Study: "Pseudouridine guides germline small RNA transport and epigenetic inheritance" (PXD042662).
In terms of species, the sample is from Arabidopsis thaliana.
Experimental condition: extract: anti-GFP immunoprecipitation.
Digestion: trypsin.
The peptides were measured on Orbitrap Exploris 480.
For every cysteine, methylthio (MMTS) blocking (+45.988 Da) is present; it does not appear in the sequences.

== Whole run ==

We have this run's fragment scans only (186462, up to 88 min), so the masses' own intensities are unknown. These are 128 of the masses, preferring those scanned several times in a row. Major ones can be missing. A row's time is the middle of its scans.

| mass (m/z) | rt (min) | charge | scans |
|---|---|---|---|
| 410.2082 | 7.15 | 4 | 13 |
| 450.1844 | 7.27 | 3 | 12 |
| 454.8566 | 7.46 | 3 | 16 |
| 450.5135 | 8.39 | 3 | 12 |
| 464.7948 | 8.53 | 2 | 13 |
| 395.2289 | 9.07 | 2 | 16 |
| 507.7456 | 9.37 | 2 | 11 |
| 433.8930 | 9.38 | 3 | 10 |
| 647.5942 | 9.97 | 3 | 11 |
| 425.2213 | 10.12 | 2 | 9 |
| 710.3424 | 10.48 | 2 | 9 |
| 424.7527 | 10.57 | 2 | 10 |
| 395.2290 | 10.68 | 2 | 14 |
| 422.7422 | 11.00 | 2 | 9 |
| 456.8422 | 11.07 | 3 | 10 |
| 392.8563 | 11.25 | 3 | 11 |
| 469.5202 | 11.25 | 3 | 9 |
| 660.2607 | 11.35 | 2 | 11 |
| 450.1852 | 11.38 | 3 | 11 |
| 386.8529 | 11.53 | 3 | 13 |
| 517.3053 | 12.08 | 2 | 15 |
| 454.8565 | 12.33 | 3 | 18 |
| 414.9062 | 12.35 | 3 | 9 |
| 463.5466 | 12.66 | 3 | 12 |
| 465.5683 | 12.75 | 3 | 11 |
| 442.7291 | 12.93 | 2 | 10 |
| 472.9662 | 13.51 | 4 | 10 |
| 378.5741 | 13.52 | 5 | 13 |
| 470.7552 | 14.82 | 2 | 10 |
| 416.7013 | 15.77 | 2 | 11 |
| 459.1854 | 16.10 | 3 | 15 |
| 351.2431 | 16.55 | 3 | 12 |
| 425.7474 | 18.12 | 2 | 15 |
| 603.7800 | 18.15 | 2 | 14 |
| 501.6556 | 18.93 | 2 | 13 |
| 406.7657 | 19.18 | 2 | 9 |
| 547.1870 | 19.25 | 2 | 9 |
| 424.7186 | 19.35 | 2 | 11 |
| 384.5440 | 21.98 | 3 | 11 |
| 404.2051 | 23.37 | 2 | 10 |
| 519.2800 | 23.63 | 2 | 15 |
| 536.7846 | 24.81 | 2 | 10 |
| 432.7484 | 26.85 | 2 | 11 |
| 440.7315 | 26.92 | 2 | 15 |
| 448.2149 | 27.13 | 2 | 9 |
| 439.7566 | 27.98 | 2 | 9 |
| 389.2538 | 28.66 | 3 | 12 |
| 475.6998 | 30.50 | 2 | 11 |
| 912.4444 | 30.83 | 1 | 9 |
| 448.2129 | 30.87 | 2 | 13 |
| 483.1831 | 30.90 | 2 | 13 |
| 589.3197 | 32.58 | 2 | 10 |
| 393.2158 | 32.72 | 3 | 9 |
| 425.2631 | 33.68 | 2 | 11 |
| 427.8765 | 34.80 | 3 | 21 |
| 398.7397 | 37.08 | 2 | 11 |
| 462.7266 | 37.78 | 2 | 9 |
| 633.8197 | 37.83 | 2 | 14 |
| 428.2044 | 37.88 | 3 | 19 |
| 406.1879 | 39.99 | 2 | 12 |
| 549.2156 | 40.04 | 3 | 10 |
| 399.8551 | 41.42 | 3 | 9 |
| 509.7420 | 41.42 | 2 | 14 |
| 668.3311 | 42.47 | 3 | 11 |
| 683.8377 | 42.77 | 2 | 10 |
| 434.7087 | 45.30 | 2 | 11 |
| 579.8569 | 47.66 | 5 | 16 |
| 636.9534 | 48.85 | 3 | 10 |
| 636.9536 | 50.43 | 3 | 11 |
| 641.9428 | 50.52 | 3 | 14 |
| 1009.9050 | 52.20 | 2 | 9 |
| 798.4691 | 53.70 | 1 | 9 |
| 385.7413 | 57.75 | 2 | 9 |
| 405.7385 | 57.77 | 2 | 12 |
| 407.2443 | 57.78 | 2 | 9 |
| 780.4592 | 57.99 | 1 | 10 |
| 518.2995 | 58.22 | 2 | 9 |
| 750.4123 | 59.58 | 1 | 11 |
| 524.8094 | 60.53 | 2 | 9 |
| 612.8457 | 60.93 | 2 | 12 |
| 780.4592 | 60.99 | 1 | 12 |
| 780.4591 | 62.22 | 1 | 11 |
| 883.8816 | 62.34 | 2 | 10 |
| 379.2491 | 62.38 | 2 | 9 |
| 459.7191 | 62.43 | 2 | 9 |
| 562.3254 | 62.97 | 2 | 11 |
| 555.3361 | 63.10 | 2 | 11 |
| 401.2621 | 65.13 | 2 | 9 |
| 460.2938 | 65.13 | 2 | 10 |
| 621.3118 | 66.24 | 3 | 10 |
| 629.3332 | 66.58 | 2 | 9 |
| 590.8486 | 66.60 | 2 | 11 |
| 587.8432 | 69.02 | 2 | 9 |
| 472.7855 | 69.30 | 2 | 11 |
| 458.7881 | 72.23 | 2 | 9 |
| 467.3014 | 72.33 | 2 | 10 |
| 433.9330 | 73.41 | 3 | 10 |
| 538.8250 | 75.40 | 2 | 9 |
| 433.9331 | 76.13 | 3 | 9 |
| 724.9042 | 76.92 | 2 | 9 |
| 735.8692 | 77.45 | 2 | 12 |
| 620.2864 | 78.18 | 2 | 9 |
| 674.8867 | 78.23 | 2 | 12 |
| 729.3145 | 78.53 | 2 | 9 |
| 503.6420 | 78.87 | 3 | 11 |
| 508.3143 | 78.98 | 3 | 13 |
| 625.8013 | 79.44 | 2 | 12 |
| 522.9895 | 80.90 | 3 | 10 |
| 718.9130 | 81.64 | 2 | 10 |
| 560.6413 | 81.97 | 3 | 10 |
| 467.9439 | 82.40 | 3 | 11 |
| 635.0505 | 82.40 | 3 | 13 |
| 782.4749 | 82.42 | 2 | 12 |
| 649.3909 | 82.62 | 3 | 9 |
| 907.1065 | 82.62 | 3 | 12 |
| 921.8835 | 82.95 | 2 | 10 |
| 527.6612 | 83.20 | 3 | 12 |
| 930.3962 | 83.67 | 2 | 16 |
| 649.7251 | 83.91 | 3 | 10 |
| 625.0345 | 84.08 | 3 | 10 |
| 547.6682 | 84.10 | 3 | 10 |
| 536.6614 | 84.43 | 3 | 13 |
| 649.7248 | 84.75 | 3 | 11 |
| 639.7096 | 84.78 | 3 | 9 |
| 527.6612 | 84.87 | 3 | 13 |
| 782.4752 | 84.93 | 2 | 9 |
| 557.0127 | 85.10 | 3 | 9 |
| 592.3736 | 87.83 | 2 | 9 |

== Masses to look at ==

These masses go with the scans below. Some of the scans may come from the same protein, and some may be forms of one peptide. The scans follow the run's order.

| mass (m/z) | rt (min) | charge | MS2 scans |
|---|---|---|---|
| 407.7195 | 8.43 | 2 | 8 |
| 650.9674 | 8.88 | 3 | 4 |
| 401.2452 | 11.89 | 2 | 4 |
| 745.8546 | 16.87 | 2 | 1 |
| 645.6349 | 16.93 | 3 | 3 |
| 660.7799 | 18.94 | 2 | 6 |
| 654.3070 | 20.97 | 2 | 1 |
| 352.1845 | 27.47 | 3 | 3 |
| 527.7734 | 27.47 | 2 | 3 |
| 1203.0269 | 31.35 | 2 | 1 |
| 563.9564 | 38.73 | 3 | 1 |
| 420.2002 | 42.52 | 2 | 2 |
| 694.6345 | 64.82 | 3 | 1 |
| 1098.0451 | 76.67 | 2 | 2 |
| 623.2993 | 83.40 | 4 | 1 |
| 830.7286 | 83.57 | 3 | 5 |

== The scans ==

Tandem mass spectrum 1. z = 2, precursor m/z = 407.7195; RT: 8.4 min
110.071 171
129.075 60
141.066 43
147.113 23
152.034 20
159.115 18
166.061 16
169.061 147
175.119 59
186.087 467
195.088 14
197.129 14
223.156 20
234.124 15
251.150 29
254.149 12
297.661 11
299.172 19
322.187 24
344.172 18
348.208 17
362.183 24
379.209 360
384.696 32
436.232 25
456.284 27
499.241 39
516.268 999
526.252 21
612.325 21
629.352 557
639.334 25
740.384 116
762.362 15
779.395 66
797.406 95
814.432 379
Assignment: GQIHGFR
Probability: 99%
Matched peaks: imm. H (110.071) | b2-NH3 (169.061) | y1 (175.119) | b2 (186.087) | internal-HG (195.088) | internal-IH-CO (223.156) | internal-IH (251.150) | b3 (299.172) | y2 (322.187) | y3-NH3 (362.183) | y3 (379.209) | b4 (436.232) | y4-NH3 (499.241) | y4 (516.268) | y5-NH3 (612.325) | y5 (629.352) | y6-NH3 (740.384) | precursor (814.432)

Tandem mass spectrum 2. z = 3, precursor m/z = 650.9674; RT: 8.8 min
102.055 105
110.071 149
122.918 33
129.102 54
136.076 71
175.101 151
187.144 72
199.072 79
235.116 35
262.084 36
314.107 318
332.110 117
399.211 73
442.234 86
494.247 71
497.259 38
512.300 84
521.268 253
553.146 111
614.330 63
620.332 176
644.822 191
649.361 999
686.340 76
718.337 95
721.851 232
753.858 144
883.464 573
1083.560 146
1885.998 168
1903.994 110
Assignment: DSEIAM(+15.99)GGYQPHHLSHR
Probability: 99%
Matched peaks: imm. E (102.055) | imm. H (110.071) | imm. Y (136.076) | internal-M(+15.99)GG (262.084) | b3 (332.110) | y3 (399.211) | y7++ (442.234) | y8-H2O++ (497.259) | y4 (512.300) | y11++ (644.822) | y5 (649.361) | y12-CH4SO++ (686.340) | y12++ (718.337) | y13++ (753.858) | y7 (883.464)

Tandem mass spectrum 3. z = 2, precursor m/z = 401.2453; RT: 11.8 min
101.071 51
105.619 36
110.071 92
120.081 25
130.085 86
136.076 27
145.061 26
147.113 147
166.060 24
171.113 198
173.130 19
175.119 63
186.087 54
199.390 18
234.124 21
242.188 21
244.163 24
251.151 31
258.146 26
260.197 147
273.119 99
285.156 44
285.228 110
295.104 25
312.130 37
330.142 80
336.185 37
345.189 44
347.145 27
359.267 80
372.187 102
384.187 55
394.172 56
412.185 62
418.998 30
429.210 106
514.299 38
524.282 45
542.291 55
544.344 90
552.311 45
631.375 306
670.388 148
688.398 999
Assignment: LGSGQVIK
Probability: 99%
Matched peaks: imm. Q (101.071) | y1-NH3 (130.085) | internal-GS (145.061) | y1 (147.113) | b2 (171.113) | internal-GQ (186.087) | y2-H2O (242.188) | y4++ (244.163) | b3 (258.146) | y2 (260.197) | internal-SGQ (273.119) | internal-GQV (285.156) | internal-GSGQ (330.142) | y7-NH3++ (336.185) | y3 (359.267) | internal-SGQV (372.187) | a6 (514.299) | b6-H2O (524.282) | b6 (542.291) | y5 (544.344) | y6 (631.375) | y7-H2O (670.388) | y7 (688.398)

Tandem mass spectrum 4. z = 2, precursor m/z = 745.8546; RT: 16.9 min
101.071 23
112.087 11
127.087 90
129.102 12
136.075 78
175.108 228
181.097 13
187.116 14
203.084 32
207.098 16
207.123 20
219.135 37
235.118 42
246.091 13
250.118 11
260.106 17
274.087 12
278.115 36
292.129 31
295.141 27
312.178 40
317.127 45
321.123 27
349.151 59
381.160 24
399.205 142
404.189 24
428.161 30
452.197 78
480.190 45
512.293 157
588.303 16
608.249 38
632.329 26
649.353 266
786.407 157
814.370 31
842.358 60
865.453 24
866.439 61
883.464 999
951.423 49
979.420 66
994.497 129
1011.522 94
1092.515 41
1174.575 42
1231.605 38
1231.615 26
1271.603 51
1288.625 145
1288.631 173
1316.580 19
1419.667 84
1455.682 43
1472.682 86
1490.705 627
Against scan 2, this peptide measures about 460.19 Da lighter. Shared peaks include scan 2's y3, y4, y5 and y7.
Assignment: AMGGYQPHHLSHR
Probability: 99%
Matched peaks: imm. Q (101.071) | imm. R-NH3 (112.087) | imm. Y (136.075) | b2 (203.084) | internal-PH-CO (207.123) | internal-PH (235.118) | internal-MGG (246.091) | b3 (260.106) | internal-GGY (278.115) | internal-YQ (292.129) | y2 (312.178) | b4 (317.127) | internal-GYQ (349.151) | y3 (399.205) | a5 (452.197) | b5 (480.190) | y4 (512.293) | b6 (608.249) | y5-NH3 (632.329) | y5 (649.353) | y6 (786.407) | a8 (814.370) | b8 (842.358) | y7-H2O (865.453) | y7-NH3 (866.439) | y7 (883.464) | a9 (951.423) | b9 (979.420) | y8-NH3 (994.497) | y8 (1011.522) | y9 (1174.575) | y10 (1231.605) | y11-NH3 (1271.603) | y11 (1288.631) | y12 (1419.667) | precursor (1490.705)

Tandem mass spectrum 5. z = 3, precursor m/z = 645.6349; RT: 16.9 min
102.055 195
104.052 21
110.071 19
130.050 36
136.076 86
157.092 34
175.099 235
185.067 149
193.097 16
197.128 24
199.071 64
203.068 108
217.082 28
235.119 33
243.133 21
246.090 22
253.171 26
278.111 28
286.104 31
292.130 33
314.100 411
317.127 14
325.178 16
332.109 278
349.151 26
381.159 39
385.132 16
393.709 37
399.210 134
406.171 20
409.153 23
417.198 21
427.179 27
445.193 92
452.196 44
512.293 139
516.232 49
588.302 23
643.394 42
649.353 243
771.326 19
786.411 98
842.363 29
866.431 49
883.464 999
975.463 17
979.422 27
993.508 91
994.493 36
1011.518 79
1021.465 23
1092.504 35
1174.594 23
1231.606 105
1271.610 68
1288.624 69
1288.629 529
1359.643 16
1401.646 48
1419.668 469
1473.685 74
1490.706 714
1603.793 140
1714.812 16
Relative to scan 2, the neutral mass is about 16.00 Da lighter. Shared peaks include scan 2's b3, y3, y4, y5 and y7.
Assignment: DSEIAMGGYQPHHLSHR
Probability: 99%
Matched peaks: imm. E (102.055) | imm. M (104.052) | imm. H (110.071) | imm. Y (136.076) | internal-SE-H2O (199.071) | b2 (203.068) | internal-SE (217.082) | internal-PH (235.119) | internal-EI (243.133) | internal-MGG (246.090) | internal-GGY (278.111) | internal-YQ (292.130) | b3-H2O (314.100) | internal-AMGG (317.127) | y5++ (325.178) | b3 (332.109) | internal-GYQ (349.151) | y6++ (393.709) | y3 (399.210) | internal-GGYQ (406.171) | internal-MGGY (409.153) | a4 (417.198) | b4-H2O (427.179) | b4 (445.193) | y4 (512.293) | b5 (516.232) | y5 (649.353) | y6 (786.411) | y7-NH3 (866.431) | y7 (883.464) | y8-H2O (993.508) | y8-NH3 (994.493) | y8 (1011.518) | y9 (1174.594) | y10 (1231.606) | y11-NH3 (1271.610) | y11 (1288.629) | y12-H2O (1401.646) | y12 (1419.668) | y13-NH3 (1473.685) | y13 (1490.706) | y14 (1603.793) | y15-H2O (1714.812)

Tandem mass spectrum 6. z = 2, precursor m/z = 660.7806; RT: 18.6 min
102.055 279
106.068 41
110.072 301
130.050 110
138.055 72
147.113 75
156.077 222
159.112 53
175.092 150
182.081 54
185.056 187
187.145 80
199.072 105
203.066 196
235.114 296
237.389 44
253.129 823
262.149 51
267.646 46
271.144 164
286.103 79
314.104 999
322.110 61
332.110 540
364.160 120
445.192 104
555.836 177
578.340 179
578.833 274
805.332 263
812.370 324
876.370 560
Compared with scan 5, the neutral mass is about 614.34 Da lighter. Shared peaks include scan 5's b2, b3 and b4. Shifted by that mass: that scan's y12 to 805.332 (y7 here), y13 to 876.370 (y8 here).
Assignment: DSEIAM(+15.99)GGYQPH
Probability: 99%
Matched peaks: imm. E (102.055) | imm. H (110.072) | y1 (156.077) | b2-H2O (185.056) | b2 (203.066) | y2 (253.129) | b3-H2O (314.104) | b3 (332.110) | y3-NH3 (364.160) | b4 (445.192) | y7 (805.332) | y8-CH4SO (812.370) | y8 (876.370)

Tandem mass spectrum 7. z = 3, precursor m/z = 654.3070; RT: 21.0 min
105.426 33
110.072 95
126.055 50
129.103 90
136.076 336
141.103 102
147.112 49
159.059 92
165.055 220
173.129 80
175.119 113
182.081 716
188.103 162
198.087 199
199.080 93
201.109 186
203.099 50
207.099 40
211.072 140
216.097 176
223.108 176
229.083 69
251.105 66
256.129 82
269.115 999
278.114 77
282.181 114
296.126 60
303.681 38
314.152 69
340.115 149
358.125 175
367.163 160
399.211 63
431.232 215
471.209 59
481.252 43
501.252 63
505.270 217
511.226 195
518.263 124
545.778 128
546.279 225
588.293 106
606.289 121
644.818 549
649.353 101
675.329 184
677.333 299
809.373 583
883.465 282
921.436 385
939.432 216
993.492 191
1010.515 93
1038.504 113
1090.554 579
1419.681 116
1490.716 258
Against scan 5, this peptide measures about 26.02 Da heavier. Shared peaks include that scan's y3, y5, y7, y12 and y13. Shifted by that mass: that scan's b2 to 229.083, b3 to 358.125, b4 to 471.209.
Assignment: (+26.02)-DSEIAMGGYQPHHLSHR
Probability: 80%
Matched peaks: imm. H (110.072) | imm. Y (136.076) | y1 (175.119) | b2-H2O (211.072) | b2 (229.083) | internal-GGY (278.114) | b3-H2O (340.115) | b3 (358.125) | y3 (399.211) | b4 (471.209) | y11++ (644.818) | y5 (649.353) | y7 (883.465) | y12 (1419.681) | y13 (1490.716)

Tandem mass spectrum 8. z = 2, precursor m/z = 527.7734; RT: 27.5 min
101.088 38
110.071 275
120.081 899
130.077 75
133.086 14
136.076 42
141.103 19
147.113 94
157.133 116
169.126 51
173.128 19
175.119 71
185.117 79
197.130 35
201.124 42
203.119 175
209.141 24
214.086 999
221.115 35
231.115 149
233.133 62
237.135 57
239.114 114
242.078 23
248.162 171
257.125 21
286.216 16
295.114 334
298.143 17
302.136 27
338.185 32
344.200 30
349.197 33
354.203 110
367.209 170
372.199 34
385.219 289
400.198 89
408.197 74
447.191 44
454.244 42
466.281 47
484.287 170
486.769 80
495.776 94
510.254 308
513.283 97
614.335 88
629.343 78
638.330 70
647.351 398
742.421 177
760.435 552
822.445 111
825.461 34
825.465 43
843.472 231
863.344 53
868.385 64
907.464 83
Assignment: FM(+15.99)IYVHTK
Probability: 99%
Matched peaks: imm. H (110.071) | imm. F (120.081) | imm. Y (136.076) | y1 (147.113) | internal-VH-CO (209.141) | internal-VH (237.135) | internal-HT (239.114) | y2 (248.162) | b2 (295.114) | internal-VHT (338.185) | b3-CH4SO (344.200) | y3-H2O (367.209) | y3 (385.219) | internal-YVH (400.198) | b3 (408.197) | y7++ (454.244) | y4-H2O (466.281) | y4 (484.287) | precursor-CH4SO++ (495.776) | internal-IYVH (513.283) | y5-H2O (629.343) | y5 (647.351) | y6-H2O (742.421) | y6 (760.435) | y7-CH4SO (843.472) | y7 (907.464)

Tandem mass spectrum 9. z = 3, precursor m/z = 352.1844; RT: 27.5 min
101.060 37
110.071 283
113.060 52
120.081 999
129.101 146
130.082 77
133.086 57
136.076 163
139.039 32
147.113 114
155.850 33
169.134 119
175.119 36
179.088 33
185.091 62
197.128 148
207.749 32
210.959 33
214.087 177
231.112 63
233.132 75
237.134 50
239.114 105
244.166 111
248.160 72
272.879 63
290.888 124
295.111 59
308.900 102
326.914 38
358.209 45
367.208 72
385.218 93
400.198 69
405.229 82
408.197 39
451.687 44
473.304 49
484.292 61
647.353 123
Same neutral mass as scan 8, at another charge and at about the same time. Shared peaks include scan 8's b2, b3, y1, y2, y3, y4 and y5.
Assignment: FM(+15.99)IYVHTK
Probability: 99%
Matched peaks: imm. H (110.071) | imm. F (120.081) | y1-H2O (129.101) | imm. Y (136.076) | y1 (147.113) | b2-CH4SO (231.112) | internal-VH (237.134) | internal-HT (239.114) | y2 (248.160) | b2 (295.111) | y3-H2O (367.208) | y3 (385.218) | internal-YVH (400.198) | b3 (408.197) | y4 (484.292) | y5 (647.353)

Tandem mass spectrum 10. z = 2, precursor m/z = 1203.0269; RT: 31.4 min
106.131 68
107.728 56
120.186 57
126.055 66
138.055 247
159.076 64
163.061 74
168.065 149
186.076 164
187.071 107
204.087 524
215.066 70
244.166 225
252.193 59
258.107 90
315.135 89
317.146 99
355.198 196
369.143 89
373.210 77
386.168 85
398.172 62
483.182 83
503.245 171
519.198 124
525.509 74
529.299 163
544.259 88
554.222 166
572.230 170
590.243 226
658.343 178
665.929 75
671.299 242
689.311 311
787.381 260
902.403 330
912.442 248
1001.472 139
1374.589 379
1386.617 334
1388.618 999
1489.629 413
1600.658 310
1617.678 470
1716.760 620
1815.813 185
Assignment: GESSSAAVVQDDEEVDEEGVEPK
Probability: 99%
Matched peaks: a2 (159.076) | b2 (187.071) | y2 (244.166) | internal-SSAA (317.146) | y3-H2O (355.198) | y3 (373.210) | b6 (519.198) | y5 (529.299) | b7-H2O (572.230) | b7 (590.243) | y6 (658.343) | b8-H2O (671.299) | b8 (689.311) | y7 (787.381) | y8 (902.403) | y9 (1001.472) | y12 (1374.589) | y13 (1489.629) | b16-H2O (1600.658) | y14 (1617.678) | y15 (1716.760) | y16 (1815.813)

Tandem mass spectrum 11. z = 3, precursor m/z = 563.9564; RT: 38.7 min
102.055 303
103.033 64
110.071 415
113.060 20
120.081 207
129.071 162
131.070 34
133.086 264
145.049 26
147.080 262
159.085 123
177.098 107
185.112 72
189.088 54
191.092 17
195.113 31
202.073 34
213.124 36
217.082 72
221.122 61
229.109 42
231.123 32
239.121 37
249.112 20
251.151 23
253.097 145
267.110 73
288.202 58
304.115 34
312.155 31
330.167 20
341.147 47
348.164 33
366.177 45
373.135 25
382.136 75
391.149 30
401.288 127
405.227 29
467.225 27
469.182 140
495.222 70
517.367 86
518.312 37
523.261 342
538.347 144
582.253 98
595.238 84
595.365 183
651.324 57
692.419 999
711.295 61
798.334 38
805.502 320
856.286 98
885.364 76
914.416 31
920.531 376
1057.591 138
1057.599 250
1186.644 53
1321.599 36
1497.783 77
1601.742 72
Assignment: SSESLEHDLPGHLLR
Probability: 99%
Matched peaks: imm. E (102.055) | imm. H (110.071) | internal-SE-CO (189.088) | internal-SE (217.082) | internal-HL (251.151) | internal-EH (267.110) | y2 (288.202) | b3 (304.115) | internal-ESL-H2O (312.155) | internal-ESL (330.167) | internal-HDL (366.177) | b4-H2O (373.135) | internal-EHD (382.136) | b4 (391.149) | y3 (401.288) | internal-LPGH (405.227) | internal-SLEH (467.225) | internal-LEHD (495.222) | internal-PGHLL (518.312) | y4 (538.347) | y5 (595.365) | y6 (692.419) | y7 (805.502) | b8 (885.364) | y8 (920.531) | y9 (1057.591) | y10 (1186.644) | y13-H2O (1497.783)

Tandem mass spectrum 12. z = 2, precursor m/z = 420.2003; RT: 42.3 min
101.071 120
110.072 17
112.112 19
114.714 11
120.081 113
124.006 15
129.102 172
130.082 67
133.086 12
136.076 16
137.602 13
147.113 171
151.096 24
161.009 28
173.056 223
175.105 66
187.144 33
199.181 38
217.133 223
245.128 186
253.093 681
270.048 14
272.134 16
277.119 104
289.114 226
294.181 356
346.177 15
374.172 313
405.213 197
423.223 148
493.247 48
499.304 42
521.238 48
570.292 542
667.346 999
Assignment: GDPFEFK
Probability: 99%
Matched peaks: imm. F (120.081) | y1-H2O (129.102) | y1 (147.113) | b2 (173.056) | internal-PF-CO (217.133) | internal-PF (245.128) | internal-FE (277.119) | y2 (294.181) | internal-PFE (374.172) | y3-H2O (405.213) | y3 (423.223) | internal-PFEF (521.238) | y4 (570.292) | y5 (667.346)

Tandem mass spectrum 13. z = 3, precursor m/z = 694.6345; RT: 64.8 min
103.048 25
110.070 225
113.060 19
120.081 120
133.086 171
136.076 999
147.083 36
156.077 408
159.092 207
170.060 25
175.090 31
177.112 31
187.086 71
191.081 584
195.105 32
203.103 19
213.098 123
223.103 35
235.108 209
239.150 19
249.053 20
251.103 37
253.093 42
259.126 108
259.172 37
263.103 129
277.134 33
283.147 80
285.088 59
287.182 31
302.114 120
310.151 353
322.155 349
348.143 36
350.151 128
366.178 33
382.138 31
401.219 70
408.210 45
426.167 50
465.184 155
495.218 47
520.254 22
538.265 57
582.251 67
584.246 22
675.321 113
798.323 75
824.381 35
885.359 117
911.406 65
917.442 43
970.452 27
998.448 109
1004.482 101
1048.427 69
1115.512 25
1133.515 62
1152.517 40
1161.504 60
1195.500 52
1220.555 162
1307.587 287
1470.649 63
Assignment: YWDFYSSESLEHDLPGH
Probability: 99%
Matched peaks: imm. H (110.070) | imm. F (120.081) | imm. Y (136.076) | y1 (156.077) | imm. W (159.092) | y2 (213.098) | internal-DF-CO (235.108) | internal-YS (251.103) | internal-HD (253.093) | internal-DF (263.103) | internal-WD (302.114) | y3 (310.151) | a2 (322.155) | b2 (350.151) | internal-HDL (366.178) | internal-EHD (382.138) | internal-DFY (426.167) | internal-LEHD (495.218) | y5-H2O (520.254) | y5 (538.265) | y6 (675.321) | y8 (917.442) | y9 (1004.482) | y10-H2O (1115.512) | y10 (1133.515) | y11 (1220.555) | y12 (1307.587) | y13 (1470.649)

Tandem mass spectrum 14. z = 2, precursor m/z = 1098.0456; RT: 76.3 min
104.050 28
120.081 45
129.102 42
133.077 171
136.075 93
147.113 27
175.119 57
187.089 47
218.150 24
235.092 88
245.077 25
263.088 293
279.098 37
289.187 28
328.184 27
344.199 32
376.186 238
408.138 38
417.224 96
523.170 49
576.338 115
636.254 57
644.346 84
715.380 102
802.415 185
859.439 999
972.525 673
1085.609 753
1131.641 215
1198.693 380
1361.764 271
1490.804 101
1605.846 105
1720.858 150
Assignment: MMIVDDEYIIIGSANINQR
Probability: 99%
Matched peaks: imm. Y (136.075) | y1 (175.119) | a2 (235.092) | b2-H2O (245.077) | b2 (263.088) | internal-MIV (344.199) | internal-DEY (408.138) | y3 (417.224) | internal-DDEY (523.170) | y5 (644.346) | y6 (715.380) | y7 (802.415) | y8 (859.439) | y9 (972.525) | y10 (1085.609) | y11 (1198.693) | y12 (1361.764) | y13 (1490.804) | y14 (1605.846) | y15 (1720.858)

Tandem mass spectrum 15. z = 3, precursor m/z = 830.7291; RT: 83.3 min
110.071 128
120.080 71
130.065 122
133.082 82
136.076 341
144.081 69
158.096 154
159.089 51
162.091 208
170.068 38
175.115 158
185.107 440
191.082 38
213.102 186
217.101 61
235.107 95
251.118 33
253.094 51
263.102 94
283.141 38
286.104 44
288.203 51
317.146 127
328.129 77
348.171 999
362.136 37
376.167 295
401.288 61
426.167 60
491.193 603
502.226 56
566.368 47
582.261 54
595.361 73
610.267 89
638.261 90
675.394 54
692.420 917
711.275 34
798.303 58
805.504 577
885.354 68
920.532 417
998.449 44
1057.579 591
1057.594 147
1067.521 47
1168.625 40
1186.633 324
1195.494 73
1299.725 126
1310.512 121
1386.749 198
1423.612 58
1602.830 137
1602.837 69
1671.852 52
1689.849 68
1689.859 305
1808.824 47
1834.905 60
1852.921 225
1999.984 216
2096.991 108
Compared with scan 11, the neutral mass is about 800.32 Da heavier. The peaks in common include that scan's y2, y3, y6, y7, y8, y9 and y10.
Assignment: (+26.02)-YWDFYSSESLEHDLPGHLLR
Probability: 85%
Matched peaks: imm. H (110.071) | imm. F (120.080) | imm. Y (136.076) | a1 (162.091) | internal-DF-CO (235.107) | internal-HD (253.094) | internal-DF (263.102) | y2 (288.203) | a2 (348.171) | b2 (376.167) | y3 (401.288) | internal-DFY (426.167) | b3 (491.193) | a4 (610.267) | b4 (638.261) | y6-NH3 (675.394) | y6 (692.420) | y7 (805.504) | y8 (920.532) | y9 (1057.594) | y10-H2O (1168.625) | y10 (1186.633) | y11 (1299.725) | y12 (1386.749) | y14 (1602.830) | y15-H2O (1671.852) | y15 (1689.859) | y16-H2O (1834.905) | y16 (1852.921) | y17 (1999.984) | y18-H2O (2096.991)

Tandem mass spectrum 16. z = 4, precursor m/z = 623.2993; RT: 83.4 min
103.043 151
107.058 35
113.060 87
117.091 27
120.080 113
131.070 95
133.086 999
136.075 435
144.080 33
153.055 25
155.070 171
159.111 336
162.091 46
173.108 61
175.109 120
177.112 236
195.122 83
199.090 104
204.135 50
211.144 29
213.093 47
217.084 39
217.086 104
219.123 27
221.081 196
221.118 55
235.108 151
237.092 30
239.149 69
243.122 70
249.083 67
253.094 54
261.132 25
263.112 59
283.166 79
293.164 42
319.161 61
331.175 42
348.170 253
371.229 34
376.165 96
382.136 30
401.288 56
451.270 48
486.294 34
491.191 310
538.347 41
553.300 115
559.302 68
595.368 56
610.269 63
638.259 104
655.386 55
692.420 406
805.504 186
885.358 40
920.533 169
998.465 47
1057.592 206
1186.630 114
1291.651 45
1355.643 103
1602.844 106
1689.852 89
The same neutral mass as scan 15, in a different charge state and at about the same time. Shared peaks include that scan's b4, y3, y6, y7, y8, y9, y10 and y15.
Assignment: (+26.02)-YWDFYSSESLEHDLPGHLLR
Probability: 85%
Matched peaks: imm. F (120.080) | imm. Y (136.075) | a1 (162.091) | a2 (348.170) | b2 (376.165) | internal-EHD (382.136) | y3 (401.288) | b3 (491.191) | y4 (538.347) | y5 (595.368) | a4 (610.269) | b4 (638.259) | y6 (692.420) | y7 (805.504) | y8 (920.533) | y9 (1057.592) | y10 (1186.630) | y15 (1689.852)

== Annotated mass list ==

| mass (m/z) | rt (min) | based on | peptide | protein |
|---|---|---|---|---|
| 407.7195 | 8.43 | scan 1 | GQIHGFR | PLDALPHA1 (or a close relative) |
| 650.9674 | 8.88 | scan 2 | DSEIAM(+15.99)GGYQPHHLSHR | PLDALPHA1 |
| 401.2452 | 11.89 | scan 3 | LGSGQVIK | peptidylprolyl isomerase (A0A7G2FII8) |
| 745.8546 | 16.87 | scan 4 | AMGGYQPHHLSHR | PLDALPHA1 |
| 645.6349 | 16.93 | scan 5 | DSEIAMGGYQPHHLSHR | PLDALPHA1 |
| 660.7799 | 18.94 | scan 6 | DSEIAM(+15.99)GGYQPH | PLDALPHA1 |
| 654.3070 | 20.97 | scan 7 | (+26.02)-DSEIAMGGYQPHHLSHR (uncertain) | PLDALPHA1, if the peptide is right |
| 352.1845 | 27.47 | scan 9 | FM(+15.99)IYVHTK | PLDALPHA1 (or a close relative) |
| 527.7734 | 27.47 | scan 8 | FM(+15.99)IYVHTK | PLDALPHA1 (or a close relative) |
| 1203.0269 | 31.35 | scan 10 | GESSSAAVVQDDEEVDEEGVEPK | At3g12390 |
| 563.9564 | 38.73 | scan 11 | SSESLEHDLPGHLLR | PLDALPHA1 (or a close relative) |
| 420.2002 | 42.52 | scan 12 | GDPFEFK | peptidylprolyl isomerase (A0A7G2FII8) |
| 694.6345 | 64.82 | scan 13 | YWDFYSSESLEHDLPGH | PLDALPHA1 |
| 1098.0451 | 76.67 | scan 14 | MMIVDDEYIIIGSANINQR | PLDALPHA1 (or a close relative) |
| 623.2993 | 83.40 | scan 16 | (+26.02)-YWDFYSSESLEHDLPGHLLR | PLDALPHA1 |
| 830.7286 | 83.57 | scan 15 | (+26.02)-YWDFYSSESLEHDLPGHLLR | PLDALPHA1 |

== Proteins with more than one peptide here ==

- Scans 1, 2, 4, 5, 6, 8, 9, 11, 13, 14, 15 and 16: 9 peptides of Phospholipase D alpha 1 (PLDALPHA1, Q38882). These scans cover residues 656-682, 689-705, 710-716 and 750-769 of its 810 residues. 4 of the peptides could also come from a close relative. Scan 7 may belong here too.
- Scans 3 and 12: 2 peptides of peptidylprolyl isomerase (AT9943_LOCUS21644, A0A7G2FII8). These scans cover residues 76-90 of its 978 residues.